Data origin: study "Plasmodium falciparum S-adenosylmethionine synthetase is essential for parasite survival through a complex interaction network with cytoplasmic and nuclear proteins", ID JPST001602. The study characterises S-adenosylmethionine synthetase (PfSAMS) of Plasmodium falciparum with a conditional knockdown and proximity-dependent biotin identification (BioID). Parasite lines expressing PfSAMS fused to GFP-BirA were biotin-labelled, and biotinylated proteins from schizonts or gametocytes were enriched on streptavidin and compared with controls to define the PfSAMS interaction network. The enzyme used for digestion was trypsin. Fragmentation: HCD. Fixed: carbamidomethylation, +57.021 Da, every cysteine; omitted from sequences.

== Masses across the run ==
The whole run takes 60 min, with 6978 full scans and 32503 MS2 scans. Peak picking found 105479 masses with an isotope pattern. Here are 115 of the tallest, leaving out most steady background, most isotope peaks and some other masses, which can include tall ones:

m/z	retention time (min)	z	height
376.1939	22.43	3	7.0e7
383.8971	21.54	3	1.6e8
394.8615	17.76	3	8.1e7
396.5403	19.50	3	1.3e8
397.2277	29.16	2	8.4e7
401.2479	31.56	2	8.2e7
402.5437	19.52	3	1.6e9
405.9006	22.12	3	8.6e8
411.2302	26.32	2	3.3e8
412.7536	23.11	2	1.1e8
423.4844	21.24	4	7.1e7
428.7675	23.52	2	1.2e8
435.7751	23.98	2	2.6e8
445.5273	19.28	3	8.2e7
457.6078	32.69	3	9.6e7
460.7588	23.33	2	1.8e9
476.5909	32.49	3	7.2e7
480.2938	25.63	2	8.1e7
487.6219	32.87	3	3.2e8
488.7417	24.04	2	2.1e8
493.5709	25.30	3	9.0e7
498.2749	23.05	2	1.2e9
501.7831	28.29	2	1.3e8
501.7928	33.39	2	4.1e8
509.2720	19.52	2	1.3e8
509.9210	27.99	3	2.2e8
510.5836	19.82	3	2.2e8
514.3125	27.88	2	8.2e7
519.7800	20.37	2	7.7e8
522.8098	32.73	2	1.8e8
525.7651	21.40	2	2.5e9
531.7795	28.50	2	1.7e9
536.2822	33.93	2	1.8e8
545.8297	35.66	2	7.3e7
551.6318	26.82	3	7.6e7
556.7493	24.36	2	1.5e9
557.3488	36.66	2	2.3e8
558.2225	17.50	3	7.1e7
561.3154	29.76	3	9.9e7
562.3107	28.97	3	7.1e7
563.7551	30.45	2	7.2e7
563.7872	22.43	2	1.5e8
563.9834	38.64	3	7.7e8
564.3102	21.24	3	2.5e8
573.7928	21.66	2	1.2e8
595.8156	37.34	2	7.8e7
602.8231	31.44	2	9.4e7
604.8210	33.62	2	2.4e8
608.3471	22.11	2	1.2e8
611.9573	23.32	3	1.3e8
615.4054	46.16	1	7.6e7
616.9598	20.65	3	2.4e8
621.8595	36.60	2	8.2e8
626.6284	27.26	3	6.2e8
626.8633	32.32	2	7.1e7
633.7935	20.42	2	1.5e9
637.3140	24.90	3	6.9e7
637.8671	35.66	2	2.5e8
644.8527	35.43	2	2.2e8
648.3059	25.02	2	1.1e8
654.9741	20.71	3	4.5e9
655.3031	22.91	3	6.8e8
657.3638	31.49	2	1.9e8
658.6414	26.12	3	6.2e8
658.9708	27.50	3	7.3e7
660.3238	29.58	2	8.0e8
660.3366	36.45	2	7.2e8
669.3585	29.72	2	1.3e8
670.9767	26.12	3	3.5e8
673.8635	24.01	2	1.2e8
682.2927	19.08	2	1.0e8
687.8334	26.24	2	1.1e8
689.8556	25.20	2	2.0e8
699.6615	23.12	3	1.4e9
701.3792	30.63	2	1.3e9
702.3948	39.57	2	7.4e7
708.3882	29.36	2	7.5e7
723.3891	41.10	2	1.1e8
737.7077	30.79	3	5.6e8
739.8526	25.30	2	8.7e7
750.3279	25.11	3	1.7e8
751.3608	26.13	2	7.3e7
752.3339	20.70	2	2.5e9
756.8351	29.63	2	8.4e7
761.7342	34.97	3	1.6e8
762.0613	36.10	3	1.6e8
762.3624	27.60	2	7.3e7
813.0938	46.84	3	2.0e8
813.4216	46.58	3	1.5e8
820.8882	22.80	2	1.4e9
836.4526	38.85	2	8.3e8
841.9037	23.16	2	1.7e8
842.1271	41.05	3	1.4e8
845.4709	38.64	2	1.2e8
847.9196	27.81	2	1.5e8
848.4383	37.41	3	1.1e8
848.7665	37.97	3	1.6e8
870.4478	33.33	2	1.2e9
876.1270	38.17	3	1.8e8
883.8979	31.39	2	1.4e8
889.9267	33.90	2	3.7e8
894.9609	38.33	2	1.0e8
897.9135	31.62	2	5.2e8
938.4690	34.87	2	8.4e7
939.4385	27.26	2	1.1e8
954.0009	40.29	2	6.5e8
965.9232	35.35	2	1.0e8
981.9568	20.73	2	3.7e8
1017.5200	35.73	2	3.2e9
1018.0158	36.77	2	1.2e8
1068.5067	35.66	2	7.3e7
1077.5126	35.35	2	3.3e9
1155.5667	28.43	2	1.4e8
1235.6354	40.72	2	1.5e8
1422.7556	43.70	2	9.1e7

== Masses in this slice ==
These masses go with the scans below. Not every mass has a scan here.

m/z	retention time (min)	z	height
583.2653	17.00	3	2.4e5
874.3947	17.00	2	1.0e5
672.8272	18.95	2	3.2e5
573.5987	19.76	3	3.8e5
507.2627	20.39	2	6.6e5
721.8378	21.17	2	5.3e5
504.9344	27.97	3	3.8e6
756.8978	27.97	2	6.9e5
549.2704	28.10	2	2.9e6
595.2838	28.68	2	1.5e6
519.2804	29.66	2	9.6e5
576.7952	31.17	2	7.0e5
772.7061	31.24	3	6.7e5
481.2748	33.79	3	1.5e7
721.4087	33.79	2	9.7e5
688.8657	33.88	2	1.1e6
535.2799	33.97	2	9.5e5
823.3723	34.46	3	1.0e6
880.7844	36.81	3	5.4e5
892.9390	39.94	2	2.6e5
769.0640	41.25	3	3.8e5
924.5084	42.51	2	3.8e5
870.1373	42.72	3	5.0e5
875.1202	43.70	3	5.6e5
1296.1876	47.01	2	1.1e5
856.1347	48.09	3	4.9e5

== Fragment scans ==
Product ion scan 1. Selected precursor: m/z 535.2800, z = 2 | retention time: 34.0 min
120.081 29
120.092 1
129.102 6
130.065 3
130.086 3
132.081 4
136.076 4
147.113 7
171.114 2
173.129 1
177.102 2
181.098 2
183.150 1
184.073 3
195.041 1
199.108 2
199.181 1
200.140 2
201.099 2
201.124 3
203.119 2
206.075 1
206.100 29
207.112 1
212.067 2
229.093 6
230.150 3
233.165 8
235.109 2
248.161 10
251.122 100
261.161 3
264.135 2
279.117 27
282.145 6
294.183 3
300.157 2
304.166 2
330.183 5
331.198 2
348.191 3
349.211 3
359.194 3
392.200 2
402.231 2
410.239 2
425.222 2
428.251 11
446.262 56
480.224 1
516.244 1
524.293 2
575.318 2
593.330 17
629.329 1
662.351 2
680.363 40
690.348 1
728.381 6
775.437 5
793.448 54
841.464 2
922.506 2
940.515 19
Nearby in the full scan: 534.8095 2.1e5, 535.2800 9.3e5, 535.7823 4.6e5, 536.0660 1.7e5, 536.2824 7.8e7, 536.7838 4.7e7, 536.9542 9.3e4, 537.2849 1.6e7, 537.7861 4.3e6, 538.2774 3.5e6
Top candidate: NNIGFVMFK, 90%
Peaks accounted for: immonium F = 120.08, y1-H2O = 129.10, y1-NH3 = 130.09, y1 = 147.11, a2 = 201.10, b2-NH3 = 212.07, b2 = 229.09, y2 = 294.18, y3 = 425.22, y4 = 524.29, y6 = 728.38, y7 = 841.46

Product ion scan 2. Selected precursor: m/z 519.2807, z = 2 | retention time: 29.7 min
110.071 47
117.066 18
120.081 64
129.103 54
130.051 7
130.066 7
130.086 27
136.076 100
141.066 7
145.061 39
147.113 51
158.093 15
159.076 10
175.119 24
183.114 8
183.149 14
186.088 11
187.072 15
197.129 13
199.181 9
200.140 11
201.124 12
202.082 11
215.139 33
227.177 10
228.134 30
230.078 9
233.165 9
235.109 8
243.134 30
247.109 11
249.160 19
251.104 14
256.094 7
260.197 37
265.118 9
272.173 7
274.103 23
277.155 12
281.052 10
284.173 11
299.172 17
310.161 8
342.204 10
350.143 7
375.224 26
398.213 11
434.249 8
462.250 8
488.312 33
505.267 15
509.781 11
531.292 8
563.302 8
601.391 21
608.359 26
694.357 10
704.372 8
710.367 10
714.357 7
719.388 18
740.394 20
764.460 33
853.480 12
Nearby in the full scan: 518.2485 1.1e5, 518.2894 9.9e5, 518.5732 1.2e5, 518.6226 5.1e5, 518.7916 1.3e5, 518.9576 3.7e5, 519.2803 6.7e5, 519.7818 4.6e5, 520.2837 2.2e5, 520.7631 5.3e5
Top candidate: SGEYILDIK, 99%
Peaks accounted for: a2 = 117.07, y1-H2O = 129.10, y1-NH3 = 130.09, immonium Y = 136.08, b2 = 145.06, y1 = 147.11, b3-H2O = 256.09, y2 = 260.20, b3 = 274.10, int ILD = 342.20, y3 = 375.22, y4 = 488.31, int YILD = 505.27, y5 = 601.39, y6 = 764.46

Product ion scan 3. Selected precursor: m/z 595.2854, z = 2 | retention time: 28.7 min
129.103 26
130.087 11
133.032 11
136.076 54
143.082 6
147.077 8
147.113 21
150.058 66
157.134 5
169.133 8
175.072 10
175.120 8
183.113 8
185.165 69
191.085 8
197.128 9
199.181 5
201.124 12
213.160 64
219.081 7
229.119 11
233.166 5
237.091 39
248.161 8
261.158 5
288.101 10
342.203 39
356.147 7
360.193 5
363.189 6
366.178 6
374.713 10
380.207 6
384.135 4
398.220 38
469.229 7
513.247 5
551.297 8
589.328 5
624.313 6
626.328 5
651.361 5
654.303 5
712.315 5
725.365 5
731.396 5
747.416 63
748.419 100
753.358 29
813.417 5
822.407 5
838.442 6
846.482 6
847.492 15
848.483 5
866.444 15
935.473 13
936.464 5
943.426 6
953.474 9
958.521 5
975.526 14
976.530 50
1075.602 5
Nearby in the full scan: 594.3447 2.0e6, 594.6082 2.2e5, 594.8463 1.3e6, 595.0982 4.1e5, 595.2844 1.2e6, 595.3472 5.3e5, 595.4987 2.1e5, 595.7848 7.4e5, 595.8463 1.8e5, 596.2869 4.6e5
Top candidate: LFHPEEISSM, 99%
Peaks accounted for: y1 = 150.06, y2-H2O = 219.08, a2 = 233.17, y2 = 237.09, b2 = 261.16, int PEE = 356.15, b3-H2O = 380.21, b3 = 398.22, int PEEI = 469.23, b5 = 624.31, a6 = 725.37, b6 = 753.36, a7 = 838.44, b7 = 866.44, b8 = 953.47

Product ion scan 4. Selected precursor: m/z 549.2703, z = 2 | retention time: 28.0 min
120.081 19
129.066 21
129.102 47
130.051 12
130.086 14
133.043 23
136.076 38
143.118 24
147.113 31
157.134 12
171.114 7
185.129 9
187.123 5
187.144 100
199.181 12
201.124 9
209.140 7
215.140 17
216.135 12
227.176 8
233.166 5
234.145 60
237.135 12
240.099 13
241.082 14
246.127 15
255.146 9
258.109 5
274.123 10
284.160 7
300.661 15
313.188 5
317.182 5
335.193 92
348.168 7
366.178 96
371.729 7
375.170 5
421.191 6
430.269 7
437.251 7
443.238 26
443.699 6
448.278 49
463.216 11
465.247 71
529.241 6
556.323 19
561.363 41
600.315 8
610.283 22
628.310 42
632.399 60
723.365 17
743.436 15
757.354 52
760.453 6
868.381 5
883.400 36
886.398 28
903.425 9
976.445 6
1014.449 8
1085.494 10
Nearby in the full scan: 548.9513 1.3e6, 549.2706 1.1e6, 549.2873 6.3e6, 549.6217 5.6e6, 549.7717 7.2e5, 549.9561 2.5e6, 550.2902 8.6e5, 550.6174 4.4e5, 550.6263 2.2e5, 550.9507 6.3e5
Top candidate: TLCLFNDSK, 99%
Peaks accounted for: immonium F = 120.08, y1-H2O = 129.10, y1-NH3 = 130.09, immonium C(cam) = 133.04, y1 = 147.11, a2 = 187.14, b2 = 215.14, y2-H2O = 216.14, y2 = 234.15, b3 = 375.17, int CLF = 421.19, y4 = 463.22, y5 = 610.28, y6 = 723.37, y7 = 883.40

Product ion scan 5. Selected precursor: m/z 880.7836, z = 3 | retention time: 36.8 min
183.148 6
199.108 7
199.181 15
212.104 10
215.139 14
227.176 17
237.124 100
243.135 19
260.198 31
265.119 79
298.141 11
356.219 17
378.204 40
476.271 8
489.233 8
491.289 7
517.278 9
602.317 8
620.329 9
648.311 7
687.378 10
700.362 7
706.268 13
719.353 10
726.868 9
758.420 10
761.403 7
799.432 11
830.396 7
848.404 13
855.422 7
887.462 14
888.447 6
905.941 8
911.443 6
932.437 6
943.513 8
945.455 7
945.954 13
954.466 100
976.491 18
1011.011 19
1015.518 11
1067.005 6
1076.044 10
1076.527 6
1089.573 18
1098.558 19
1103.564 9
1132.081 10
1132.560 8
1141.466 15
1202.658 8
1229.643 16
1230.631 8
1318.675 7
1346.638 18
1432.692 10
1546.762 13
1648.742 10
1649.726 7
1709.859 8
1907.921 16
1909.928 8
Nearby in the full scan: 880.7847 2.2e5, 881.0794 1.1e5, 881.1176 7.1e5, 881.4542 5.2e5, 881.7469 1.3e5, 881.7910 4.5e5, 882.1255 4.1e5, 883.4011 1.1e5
Top candidate: TYILELPTYNDDIIKENETDLK, 99%
Peaks accounted for: int PT = 199.11, int IL-CO = 199.18, int LE-CO = 215.14, int IL = 227.18, a2 = 237.12, int LE = 243.14, y2 = 260.20, b2 = 265.12, int ILE = 356.22, b3 = 378.20, y4 = 476.27, b4 = 491.29, b5-H2O = 602.32, b5 = 620.33, int PTYNDD = 706.27, y6 = 719.35, y7-H2O = 830.40, y7 = 848.40, y14 2+ = 855.42, b15-NH3 2+ = 888.45, y15 2+ = 905.94, y16-H2O 2+ = 945.46, y16-NH3 2+ = 945.95, y16 2+ = 954.47, y8 = 976.49, y17 2+ = 1011.01, y18-NH3 2+ = 1067.01, y9 = 1089.57, y19 2+ = 1132.08, y10 = 1202.66, y12 = 1432.69, y13 = 1546.76, y16 = 1907.92

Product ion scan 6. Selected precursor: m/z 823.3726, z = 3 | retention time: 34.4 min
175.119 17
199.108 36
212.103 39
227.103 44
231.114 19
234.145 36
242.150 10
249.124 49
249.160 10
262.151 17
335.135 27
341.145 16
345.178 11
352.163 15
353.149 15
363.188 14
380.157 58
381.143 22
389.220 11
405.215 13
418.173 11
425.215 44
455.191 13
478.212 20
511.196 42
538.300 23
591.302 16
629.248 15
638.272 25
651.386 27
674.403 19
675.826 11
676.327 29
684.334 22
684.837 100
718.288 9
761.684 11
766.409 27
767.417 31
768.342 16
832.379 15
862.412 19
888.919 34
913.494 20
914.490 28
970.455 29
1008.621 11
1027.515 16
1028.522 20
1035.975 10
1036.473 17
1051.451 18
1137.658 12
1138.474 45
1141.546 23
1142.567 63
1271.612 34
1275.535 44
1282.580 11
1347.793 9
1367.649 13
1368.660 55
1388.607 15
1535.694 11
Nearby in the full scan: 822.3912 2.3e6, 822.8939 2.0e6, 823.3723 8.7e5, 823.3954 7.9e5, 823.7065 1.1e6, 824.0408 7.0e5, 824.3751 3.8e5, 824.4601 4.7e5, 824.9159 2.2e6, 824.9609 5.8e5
Top candidate: EGPNMYIQFLHSSEEDIDESK, 99%
Peaks accounted for: y2 = 234.15, y3-H2O = 345.18, y3 = 363.19, b4-H2O = 380.16, b4-NH3 = 381.14, int IQF = 389.22, int YIQ = 405.22, y4 = 478.21, b5-H2O = 511.20, y5 = 591.30, y11 2+ = 638.27, y13 2+ = 768.34, y14 2+ = 832.38, y15 2+ = 888.92, y16 2+ = 970.46, y17 2+ = 1035.98, y17 2+ isotope = 1036.47, y9 = 1051.45, y10 = 1138.47, y11 = 1275.54, y12 = 1388.61, y13 = 1535.69
Looks chimeric with: EFPENNFDLIYSR [z=2] - y1 = 175.12, y2 = 262.15, y3 = 425.22, y4 = 538.30, y5 = 651.39, y6 = 766.41

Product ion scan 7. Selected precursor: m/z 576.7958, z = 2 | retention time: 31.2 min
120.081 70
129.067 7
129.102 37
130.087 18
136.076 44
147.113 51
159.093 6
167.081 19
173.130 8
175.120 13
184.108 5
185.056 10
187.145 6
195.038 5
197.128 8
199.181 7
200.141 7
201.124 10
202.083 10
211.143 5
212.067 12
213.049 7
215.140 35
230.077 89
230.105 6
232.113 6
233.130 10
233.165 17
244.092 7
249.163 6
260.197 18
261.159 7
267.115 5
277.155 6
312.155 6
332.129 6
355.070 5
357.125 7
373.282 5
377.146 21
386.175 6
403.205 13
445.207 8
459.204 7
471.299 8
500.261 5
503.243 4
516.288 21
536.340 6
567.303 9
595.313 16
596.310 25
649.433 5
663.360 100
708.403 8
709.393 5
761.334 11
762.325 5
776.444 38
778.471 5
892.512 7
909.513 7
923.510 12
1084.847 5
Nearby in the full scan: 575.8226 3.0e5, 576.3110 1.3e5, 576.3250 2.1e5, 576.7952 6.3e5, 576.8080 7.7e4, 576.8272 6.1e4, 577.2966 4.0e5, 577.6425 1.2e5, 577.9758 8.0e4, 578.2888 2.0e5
Top candidate: DNFIFINNR, 99%
Peaks accounted for: immonium F = 120.08, y1 = 175.12, a2 = 202.08, b2-H2O = 212.07, b2-NH3 = 213.05, b2 = 230.08, int FI-CO = 233.17, int FI = 261.16, b3 = 377.15, y3-NH3 = 386.18, y3 = 403.21, y4 = 516.29, y5 = 663.36, y6 = 776.44, y7 = 923.51

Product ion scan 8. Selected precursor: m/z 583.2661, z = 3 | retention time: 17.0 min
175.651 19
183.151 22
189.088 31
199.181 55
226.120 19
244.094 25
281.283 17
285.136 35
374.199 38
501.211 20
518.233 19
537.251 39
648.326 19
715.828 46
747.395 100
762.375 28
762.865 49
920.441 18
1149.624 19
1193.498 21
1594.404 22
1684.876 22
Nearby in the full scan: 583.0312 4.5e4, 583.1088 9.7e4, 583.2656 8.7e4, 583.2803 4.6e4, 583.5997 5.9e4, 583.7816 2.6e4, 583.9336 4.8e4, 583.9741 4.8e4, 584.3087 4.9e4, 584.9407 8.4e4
Top candidate: HFSEQEDQPISDTSK, 90%
Peaks accounted for: b2 = 285.14, y7 2+ = 374.20, b4 = 501.21, y5 = 537.25, y7 = 747.40

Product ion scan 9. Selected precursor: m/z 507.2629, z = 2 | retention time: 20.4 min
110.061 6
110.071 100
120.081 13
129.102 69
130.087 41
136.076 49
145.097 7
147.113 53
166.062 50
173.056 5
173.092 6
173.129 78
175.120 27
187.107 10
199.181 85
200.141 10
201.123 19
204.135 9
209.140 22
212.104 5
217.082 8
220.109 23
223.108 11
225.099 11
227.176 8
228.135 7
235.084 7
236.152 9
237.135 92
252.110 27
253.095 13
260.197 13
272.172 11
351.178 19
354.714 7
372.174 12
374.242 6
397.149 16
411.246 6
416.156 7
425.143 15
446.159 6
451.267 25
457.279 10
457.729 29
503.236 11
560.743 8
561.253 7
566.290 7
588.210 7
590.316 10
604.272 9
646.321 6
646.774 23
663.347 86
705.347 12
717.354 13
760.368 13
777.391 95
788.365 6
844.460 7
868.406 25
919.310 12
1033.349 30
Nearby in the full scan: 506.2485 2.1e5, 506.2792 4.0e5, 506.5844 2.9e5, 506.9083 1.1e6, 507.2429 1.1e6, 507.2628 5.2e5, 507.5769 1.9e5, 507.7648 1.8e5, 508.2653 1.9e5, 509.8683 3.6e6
Top candidate: VHNPDIYR, 99%
Peaks accounted for: immonium H = 110.07, immonium Y = 136.08, y1 = 175.12, a2 = 209.14, b2 = 237.14, b3 = 351.18, y3 = 451.27, y7 2+ = 457.73, y4 = 566.29, y5-NH3 = 646.32, y5 = 663.35, y6-NH3 = 760.37, y6 = 777.39

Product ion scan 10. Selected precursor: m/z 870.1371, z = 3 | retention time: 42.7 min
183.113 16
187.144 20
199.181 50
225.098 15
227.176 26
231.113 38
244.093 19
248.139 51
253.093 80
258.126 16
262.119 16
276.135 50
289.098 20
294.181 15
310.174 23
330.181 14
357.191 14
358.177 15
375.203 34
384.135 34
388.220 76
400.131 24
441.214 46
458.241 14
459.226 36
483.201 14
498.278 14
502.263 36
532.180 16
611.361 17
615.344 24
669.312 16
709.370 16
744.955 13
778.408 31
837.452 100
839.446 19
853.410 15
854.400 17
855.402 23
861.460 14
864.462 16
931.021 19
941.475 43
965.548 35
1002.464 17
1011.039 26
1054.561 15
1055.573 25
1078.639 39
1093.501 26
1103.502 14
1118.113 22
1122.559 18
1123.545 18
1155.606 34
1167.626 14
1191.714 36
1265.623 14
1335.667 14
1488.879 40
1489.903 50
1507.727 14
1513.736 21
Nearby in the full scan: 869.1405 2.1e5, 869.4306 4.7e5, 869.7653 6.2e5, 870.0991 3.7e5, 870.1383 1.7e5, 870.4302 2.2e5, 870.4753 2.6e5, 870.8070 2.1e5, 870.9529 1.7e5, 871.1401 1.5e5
Top candidate: QFVTLCQENPSILLKPELGFFK, 90%
Peaks accounted for: a2 = 248.14, b2-H2O = 258.13, b2 = 276.14, y2 = 294.18, b3-H2O = 357.19, b3-NH3 = 358.18, b3 = 375.20, b4-H2O = 458.24, b4-NH3 = 459.23, y4 = 498.28, int CQEN = 532.18, y5 = 611.36, y13 2+ = 744.96, y7 = 837.45, precursor-NH3 3+ = 864.46, y8 = 965.55, y9 = 1078.64, b9-NH3 = 1103.50, y10 = 1191.71, y13 = 1488.88, b13-NH3 = 1513.74
Looks chimeric with: LLDNETLYYLNPSGK [z=2] - b2 = 227.18, y4 = 388.22, y5 = 502.26, y6 = 615.34, y7 = 778.41, y8 = 941.48, y9 = 1054.56, y10 = 1155.61

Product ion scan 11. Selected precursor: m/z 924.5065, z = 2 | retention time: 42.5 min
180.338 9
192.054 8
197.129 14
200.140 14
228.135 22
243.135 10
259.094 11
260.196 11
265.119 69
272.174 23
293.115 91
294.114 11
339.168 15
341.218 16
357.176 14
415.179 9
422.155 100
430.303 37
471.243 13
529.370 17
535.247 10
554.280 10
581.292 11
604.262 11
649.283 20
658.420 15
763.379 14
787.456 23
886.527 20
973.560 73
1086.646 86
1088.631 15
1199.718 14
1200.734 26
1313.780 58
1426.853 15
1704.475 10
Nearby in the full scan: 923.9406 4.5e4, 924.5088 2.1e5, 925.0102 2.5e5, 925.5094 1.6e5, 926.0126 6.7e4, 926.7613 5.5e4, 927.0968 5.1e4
Top candidate: YEEINILSVEEVGLLK, 99%
Peaks accounted for: int IN-CO = 200.14, int IN = 228.14, int EI = 243.14, int EE = 259.09, y2 = 260.20, a2 = 265.12, b2 = 293.12, int EIN-H2O = 339.17, int INI = 341.22, int EIN = 357.18, b3 = 422.16, y4 = 430.30, y5 = 529.37, b4 = 535.25, b5 = 649.28, y6 = 658.42, y7 = 787.46, y8 = 886.53, y9 = 973.56, y10 = 1086.65, y11 = 1199.72, y12 = 1313.78, y13 = 1426.85

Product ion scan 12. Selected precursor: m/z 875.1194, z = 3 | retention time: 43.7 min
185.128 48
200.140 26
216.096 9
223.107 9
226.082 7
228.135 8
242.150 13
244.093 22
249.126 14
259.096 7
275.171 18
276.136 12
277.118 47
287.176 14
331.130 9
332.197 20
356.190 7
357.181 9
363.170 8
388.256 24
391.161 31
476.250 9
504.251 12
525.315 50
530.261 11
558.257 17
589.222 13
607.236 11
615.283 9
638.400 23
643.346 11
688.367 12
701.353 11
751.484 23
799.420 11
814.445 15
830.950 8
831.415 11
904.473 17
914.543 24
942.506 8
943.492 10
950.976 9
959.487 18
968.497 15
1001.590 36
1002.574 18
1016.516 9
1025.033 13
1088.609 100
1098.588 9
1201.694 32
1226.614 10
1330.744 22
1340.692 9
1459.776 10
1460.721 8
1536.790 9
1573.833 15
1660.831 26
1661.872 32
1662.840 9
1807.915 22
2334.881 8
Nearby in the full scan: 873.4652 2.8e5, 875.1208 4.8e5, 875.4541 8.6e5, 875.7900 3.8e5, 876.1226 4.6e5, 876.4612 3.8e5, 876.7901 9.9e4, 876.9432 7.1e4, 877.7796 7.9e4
Top candidate: ALFENLQFSNEEISSYLLHLQK, 99%
Peaks accounted for: b2 = 185.13, int NL-CO = 200.14, int EN-CO = 216.10, int EN-H2O = 226.08, int NL = 228.14, int LQ = 242.15, int EN = 244.09, int FE-CO = 249.13, y2 = 275.17, int QF = 276.14, int FE = 277.12, b3 = 332.20, int NLQ = 356.19, y3 = 388.26, int FEN = 391.16, int LQFS = 476.25, y4 = 525.32, b5-NH3 = 558.26, y5 = 638.40, b6 = 688.37, y6 = 751.48, y15 2+ = 904.47, y7 = 914.54, y16-H2O 2+ = 959.49, y16 2+ = 968.50, y8 = 1001.59, y17-NH3 2+ = 1016.52, y17 2+ = 1025.03, y9 = 1088.61, y10 = 1201.69, y11 = 1330.74, y12 = 1459.78, y13 = 1573.83, y14 = 1660.83, y15 = 1807.92

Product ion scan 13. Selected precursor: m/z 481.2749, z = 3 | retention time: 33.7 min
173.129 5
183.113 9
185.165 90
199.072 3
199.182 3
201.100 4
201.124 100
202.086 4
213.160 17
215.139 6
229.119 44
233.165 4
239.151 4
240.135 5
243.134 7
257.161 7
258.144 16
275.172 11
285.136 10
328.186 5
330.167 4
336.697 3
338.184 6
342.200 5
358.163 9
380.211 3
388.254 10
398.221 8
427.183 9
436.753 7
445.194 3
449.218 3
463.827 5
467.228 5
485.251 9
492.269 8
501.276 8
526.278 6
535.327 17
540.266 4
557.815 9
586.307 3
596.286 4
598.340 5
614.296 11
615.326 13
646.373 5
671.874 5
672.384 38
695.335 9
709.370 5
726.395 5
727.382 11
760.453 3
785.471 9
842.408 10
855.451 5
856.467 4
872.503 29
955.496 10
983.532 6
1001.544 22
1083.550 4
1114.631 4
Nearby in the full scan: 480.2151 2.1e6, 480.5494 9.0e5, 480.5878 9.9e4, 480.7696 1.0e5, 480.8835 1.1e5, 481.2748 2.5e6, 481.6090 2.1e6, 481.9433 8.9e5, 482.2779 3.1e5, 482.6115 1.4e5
Top candidate: VLDLESIHFIQK, 99%
Peaks accounted for: int SI-CO = 173.13, int SI-H2O = 183.11, a2 = 185.17, int SI = 201.12, b2 = 213.16, int LE-CO = 215.14, int LD = 229.12, int LE = 243.13, y2-H2O = 257.16, y2-NH3 = 258.14, y2 = 275.17, int HF = 285.14, b3 = 328.19, int LES = 330.17, y5 2+ = 336.70, int SIH = 338.18, int DLE = 358.16, y3 = 388.25, int IHF = 398.22, y7 2+ = 436.75, int DLES = 445.19, int ESIH = 467.23, int SIHF = 485.25, y8-H2O 2+ = 492.27, y8 2+ = 501.28, int HFIQ = 526.28, y4 = 535.33, y9 2+ = 557.82, y10 2+ = 615.33, y11 2+ = 671.87, y5 = 672.38, y6 = 785.47, y7 = 872.50, y8-H2O = 983.53, y8 = 1001.54, y9 = 1114.63

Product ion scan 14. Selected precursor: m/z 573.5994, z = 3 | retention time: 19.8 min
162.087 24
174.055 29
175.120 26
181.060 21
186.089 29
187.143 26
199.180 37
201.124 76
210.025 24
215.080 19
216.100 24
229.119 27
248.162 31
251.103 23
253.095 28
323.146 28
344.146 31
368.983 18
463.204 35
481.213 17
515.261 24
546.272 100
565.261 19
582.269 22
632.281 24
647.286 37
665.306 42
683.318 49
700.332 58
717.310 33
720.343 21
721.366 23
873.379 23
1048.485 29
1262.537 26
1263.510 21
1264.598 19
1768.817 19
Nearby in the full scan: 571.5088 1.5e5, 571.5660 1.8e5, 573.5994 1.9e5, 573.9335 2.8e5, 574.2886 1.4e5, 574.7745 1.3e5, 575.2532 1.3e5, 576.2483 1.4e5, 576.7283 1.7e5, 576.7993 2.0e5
Top candidate: LN[+0.9840]DISQNSYHPMGNK, 75%
Peaks accounted for: a2 = 201.12, b2 = 229.12, b3 = 344.15, y5 = 546.27, y6 = 683.32, b8 = 873.38, y11 = 1262.54

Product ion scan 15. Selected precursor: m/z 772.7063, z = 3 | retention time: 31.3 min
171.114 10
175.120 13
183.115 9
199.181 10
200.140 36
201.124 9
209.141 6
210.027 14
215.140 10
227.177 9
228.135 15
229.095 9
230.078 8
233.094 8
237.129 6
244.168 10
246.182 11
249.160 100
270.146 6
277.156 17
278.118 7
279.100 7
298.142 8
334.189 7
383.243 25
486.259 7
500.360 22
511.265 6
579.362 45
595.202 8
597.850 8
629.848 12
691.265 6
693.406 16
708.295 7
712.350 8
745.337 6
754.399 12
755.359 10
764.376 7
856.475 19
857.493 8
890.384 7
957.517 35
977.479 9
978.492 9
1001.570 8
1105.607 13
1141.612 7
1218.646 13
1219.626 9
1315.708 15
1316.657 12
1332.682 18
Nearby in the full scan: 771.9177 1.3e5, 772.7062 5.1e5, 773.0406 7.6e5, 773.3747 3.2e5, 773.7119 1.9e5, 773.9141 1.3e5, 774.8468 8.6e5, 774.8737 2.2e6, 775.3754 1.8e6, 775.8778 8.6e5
Top candidate: LYSDYDNLNNFTYNPVHVK, 99%
Peaks accounted for: int NL-CO = 200.14, int NL = 228.14, int NN = 229.10, int DN = 230.08, y2 = 246.18, a2 = 249.16, b2 = 277.16, int DY = 279.10, int PVH = 334.19, y3 = 383.24, y5 = 579.36, y6 = 693.41, y7 = 856.48, y8 = 957.52, y10 = 1218.65, y11 = 1332.68

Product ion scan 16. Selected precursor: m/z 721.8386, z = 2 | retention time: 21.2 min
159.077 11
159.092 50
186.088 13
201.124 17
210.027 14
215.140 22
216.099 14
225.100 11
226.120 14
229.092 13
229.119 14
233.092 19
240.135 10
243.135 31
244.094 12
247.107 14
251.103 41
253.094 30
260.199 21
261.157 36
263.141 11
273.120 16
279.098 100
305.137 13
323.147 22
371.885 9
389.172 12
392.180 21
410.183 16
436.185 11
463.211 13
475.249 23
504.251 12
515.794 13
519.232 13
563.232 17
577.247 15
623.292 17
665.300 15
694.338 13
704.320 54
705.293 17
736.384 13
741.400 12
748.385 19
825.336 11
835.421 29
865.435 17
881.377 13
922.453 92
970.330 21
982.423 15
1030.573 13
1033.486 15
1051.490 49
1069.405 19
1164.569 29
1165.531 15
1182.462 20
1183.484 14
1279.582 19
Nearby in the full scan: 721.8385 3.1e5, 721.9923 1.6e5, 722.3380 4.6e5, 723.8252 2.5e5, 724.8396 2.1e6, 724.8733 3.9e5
Top candidate: YDLESSSSVDVNK, 99%
Peaks accounted for: a2 = 251.10, y2 = 261.16, b2 = 279.10, b3 = 392.18, y4 = 475.25, y7 = 748.39, y8 = 835.42, y9 = 922.45, y10-H2O = 1033.49, y10 = 1051.49, y11 = 1164.57, y12 = 1279.58

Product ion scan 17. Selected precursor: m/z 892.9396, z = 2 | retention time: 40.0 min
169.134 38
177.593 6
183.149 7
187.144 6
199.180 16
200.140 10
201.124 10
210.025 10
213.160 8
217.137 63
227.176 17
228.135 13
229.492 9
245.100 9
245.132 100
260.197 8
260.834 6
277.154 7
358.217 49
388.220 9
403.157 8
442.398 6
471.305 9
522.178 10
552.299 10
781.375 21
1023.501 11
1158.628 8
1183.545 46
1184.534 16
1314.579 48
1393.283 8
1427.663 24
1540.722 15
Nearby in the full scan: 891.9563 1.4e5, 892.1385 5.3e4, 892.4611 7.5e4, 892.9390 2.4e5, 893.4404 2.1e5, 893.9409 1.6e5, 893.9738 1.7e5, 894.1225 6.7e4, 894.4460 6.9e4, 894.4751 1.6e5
Top candidate: LMLLMCEINDEYIK, 99%
Peaks accounted for: int LL-CO = 199.18, int IN-CO = 200.14, a2 = 217.14, int LL = 227.18, int IN = 228.14, b2 = 245.13, y2 = 260.20, int YI = 277.15, b3 = 358.22, b4 = 471.31, y4 = 552.30, y6 = 781.38, y8 = 1023.50, y9 = 1183.55, y10 = 1314.58, y11 = 1427.66, y12 = 1540.72

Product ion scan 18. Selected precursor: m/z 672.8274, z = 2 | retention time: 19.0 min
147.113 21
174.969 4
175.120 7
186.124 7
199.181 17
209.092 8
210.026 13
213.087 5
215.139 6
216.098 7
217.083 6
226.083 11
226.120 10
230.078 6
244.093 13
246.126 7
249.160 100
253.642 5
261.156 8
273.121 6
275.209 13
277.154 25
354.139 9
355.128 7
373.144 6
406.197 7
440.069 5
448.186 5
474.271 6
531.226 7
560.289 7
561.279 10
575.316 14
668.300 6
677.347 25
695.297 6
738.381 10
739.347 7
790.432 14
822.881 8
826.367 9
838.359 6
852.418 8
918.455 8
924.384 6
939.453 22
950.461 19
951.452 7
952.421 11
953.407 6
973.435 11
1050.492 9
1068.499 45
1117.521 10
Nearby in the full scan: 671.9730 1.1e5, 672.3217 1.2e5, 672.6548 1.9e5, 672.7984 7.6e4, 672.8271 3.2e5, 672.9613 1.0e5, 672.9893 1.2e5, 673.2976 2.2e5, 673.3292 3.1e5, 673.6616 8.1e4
Top candidate: YIESNYTNNVK, 99%
Peaks accounted for: y1 = 147.11, int TN = 216.10, int ES = 217.08, a2 = 249.16, b2 = 277.15, b3 = 406.20, y4 = 474.27, y5 = 575.32, y6 = 738.38, y7 = 852.42, y8 = 939.45, y9-H2O = 1050.49, y9 = 1068.50

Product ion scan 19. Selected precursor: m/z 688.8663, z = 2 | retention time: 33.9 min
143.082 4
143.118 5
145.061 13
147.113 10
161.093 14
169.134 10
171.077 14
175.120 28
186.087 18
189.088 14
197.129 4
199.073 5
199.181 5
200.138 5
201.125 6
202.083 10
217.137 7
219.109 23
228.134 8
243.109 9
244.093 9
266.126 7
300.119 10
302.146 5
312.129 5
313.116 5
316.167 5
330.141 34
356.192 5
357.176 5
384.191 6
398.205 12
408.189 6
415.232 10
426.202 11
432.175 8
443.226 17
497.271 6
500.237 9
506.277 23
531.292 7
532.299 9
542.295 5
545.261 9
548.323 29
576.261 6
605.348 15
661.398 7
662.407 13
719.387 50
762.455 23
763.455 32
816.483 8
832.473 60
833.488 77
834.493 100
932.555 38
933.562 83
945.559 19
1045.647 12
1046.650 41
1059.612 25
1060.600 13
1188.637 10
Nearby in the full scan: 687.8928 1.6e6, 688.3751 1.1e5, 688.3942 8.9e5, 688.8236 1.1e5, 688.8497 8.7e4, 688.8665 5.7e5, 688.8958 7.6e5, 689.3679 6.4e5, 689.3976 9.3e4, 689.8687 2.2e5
Top candidate: TSENLLNVSLMR, 99%
Peaks accounted for: a2 = 161.09, b2-H2O = 171.08, y1 = 175.12, b2 = 189.09, b3-H2O = 300.12, int ENL = 357.18, b4 = 432.18, y4 = 506.28, b5 = 545.26, y5 = 605.35, y6 = 719.39, y7 = 832.47, y8 = 945.56, y10 = 1188.64
Looks chimeric with: SGGQLVATLPYIR [z=2] - b2 = 145.06, b3 = 202.08, b4 = 330.14, b5 = 443.23, b6 = 542.30, y4 = 548.32, y6 = 762.46, y7 = 833.49, y8 = 932.56, y9 = 1045.65

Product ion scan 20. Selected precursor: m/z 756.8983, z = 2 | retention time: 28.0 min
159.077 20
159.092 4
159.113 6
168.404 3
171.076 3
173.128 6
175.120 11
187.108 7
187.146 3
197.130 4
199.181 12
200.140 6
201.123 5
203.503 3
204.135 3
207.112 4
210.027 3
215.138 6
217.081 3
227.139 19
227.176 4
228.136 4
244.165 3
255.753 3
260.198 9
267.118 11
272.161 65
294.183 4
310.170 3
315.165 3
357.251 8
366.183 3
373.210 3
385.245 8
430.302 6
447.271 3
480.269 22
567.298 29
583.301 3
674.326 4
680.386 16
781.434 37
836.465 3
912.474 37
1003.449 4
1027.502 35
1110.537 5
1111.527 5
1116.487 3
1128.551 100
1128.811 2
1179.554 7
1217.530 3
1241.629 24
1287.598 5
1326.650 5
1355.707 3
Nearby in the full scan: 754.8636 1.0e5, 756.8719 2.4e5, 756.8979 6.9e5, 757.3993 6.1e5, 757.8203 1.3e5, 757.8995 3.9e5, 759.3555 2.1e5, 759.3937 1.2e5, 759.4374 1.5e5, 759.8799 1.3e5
Top candidate: SALITDMTISPHAR, 99%
Peaks accounted for: b2 = 159.08, int IS-CO = 173.13, y1 = 175.12, int IT-CO = 187.15, int IT-H2O = 197.13, int LI-CO = 199.18, int IS = 201.12, int IT = 215.14, int TD = 217.08, int LI = 227.18, a3 = 244.17, b3 = 272.16, a4 = 357.25, b4 = 385.25, y4 = 480.27, y5 = 567.30, y6 = 680.39, y7 = 781.43, y8 = 912.47, y9 = 1027.50, y10-H2O = 1110.54, y10-NH3 = 1111.53, y10 = 1128.55, y11 = 1241.63

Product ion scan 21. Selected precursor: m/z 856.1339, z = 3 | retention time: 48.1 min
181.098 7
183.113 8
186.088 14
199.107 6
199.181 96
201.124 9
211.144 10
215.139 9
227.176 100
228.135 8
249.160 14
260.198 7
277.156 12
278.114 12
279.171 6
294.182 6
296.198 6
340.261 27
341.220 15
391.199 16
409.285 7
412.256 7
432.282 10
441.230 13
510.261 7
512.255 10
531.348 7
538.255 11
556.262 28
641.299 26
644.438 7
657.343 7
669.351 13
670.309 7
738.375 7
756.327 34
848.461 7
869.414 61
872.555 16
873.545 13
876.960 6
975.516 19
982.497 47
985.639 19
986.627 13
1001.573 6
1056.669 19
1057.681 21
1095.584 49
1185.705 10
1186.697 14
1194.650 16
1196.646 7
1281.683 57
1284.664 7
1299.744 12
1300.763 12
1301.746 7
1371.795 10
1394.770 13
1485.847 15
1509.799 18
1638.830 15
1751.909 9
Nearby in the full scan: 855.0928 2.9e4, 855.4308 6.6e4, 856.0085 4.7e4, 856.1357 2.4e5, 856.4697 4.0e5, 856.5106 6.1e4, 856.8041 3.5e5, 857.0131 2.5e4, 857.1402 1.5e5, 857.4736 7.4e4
Top candidate: LLLYNPTLEDISVLIIDEAHER, 99%
Peaks accounted for: int PT-H2O = 181.10, int IS-H2O = 183.11, int PT = 199.11, a2 = 199.18, int IS = 201.12, int TL = 215.14, b2 = 227.18, int LY-CO = 249.16, int LY = 277.16, int YN = 278.11, b3 = 340.26, int LYN = 391.20, y4 = 512.26, int PTLED = 556.26, y5 = 641.30, int PTLEDI = 669.35, y6 = 756.33, y7 = 869.41, y17 2+ = 975.52, y8 = 982.50, y9 = 1095.58, y10 = 1194.65, b21 2+ = 1196.65, y11 = 1281.68, y12 = 1394.77, y13 = 1509.80, y14 = 1638.83, y15 = 1751.91

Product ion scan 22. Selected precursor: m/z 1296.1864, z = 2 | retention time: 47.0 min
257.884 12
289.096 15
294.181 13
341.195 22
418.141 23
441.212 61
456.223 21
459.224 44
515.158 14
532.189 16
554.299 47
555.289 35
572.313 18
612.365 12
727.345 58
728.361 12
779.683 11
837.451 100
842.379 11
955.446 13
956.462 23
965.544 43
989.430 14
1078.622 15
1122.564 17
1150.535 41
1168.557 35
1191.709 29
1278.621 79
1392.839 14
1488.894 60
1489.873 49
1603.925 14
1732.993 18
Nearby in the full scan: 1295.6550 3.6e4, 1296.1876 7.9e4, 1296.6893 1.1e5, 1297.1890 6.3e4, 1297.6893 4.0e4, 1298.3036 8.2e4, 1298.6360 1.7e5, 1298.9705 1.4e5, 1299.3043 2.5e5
Against scan 10, the neutral mass is about 17.03 Da lighter. Shared peaks include that scan's y2, y7, y8, y9, y10 and y13.
Top candidate: [-17.0265]-QFVTLCQENPSILLKPELGFFK, 90%
Peaks accounted for: int CQ = 289.10, y2 = 294.18, int CQE = 418.14, b4-H2O = 441.21, b4 = 459.22, b5-H2O = 554.30, b5-NH3 = 555.29, b5 = 572.31, y7 = 837.45, b7-H2O = 842.38, y8 = 965.54, b8 = 989.43, y9 = 1078.62, y10 = 1191.71, y13 = 1488.89

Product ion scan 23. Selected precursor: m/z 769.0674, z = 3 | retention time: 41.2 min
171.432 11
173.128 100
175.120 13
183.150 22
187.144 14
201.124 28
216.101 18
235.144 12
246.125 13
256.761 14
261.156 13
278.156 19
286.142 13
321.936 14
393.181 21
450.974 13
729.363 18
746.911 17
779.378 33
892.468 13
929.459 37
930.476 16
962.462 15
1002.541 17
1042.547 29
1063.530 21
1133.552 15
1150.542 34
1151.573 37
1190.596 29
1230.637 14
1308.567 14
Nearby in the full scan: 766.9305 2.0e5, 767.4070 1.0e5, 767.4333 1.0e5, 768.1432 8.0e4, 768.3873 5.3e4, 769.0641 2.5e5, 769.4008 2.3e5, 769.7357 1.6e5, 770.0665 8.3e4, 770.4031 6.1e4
Top candidate: SIDELKNELLSGNICLLDMK, 90%
Peaks accounted for: a2 = 173.13, b2 = 201.12, y2 = 278.16, y3 = 393.18, y6 = 779.38, y7 = 892.47, b8 = 929.46, b9 = 1042.55, y9 = 1063.53, y10-NH3 = 1133.55

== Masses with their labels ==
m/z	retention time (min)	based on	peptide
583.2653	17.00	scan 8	HFSEQEDQPISDTSK
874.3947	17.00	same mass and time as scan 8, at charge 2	HFSEQEDQPISDTSK
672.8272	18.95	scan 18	YIESNYTNNVK
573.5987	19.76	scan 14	LN[+0.9840]DISQNSYHPMGNK (uncertain)
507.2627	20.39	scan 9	VHNPDIYR
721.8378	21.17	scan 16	YDLESSSSVDVNK
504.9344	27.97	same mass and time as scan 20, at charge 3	SALITDMTISPHAR
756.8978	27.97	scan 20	SALITDMTISPHAR
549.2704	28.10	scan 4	TLCLFNDSK
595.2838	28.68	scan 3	LFHPEEISSM
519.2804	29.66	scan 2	SGEYILDIK
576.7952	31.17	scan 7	DNFIFINNR
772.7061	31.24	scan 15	LYSDYDNLNNFTYNPVHVK
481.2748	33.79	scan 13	VLDLESIHFIQK
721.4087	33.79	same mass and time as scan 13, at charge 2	VLDLESIHFIQK
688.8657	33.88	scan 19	TSENLLNVSLMR
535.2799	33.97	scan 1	NNIGFVMFK
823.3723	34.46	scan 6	EGPNMYIQFLHSSEEDIDESK
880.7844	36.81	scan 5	TYILELPTYNDDIIKENETDLK
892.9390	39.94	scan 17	LMLLMCEINDEYIK
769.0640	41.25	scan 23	SIDELKNELLSGNICLLDMK
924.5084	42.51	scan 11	YEEINILSVEEVGLLK
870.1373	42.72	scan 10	QFVTLCQENPSILLKPELGFFK
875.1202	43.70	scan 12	ALFENLQFSNEEISSYLLHLQK
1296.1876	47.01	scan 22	[-17.0265]-QFVTLCQENPSILLKPELGFFK
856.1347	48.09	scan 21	LLLYNPTLEDISVLIIDEAHER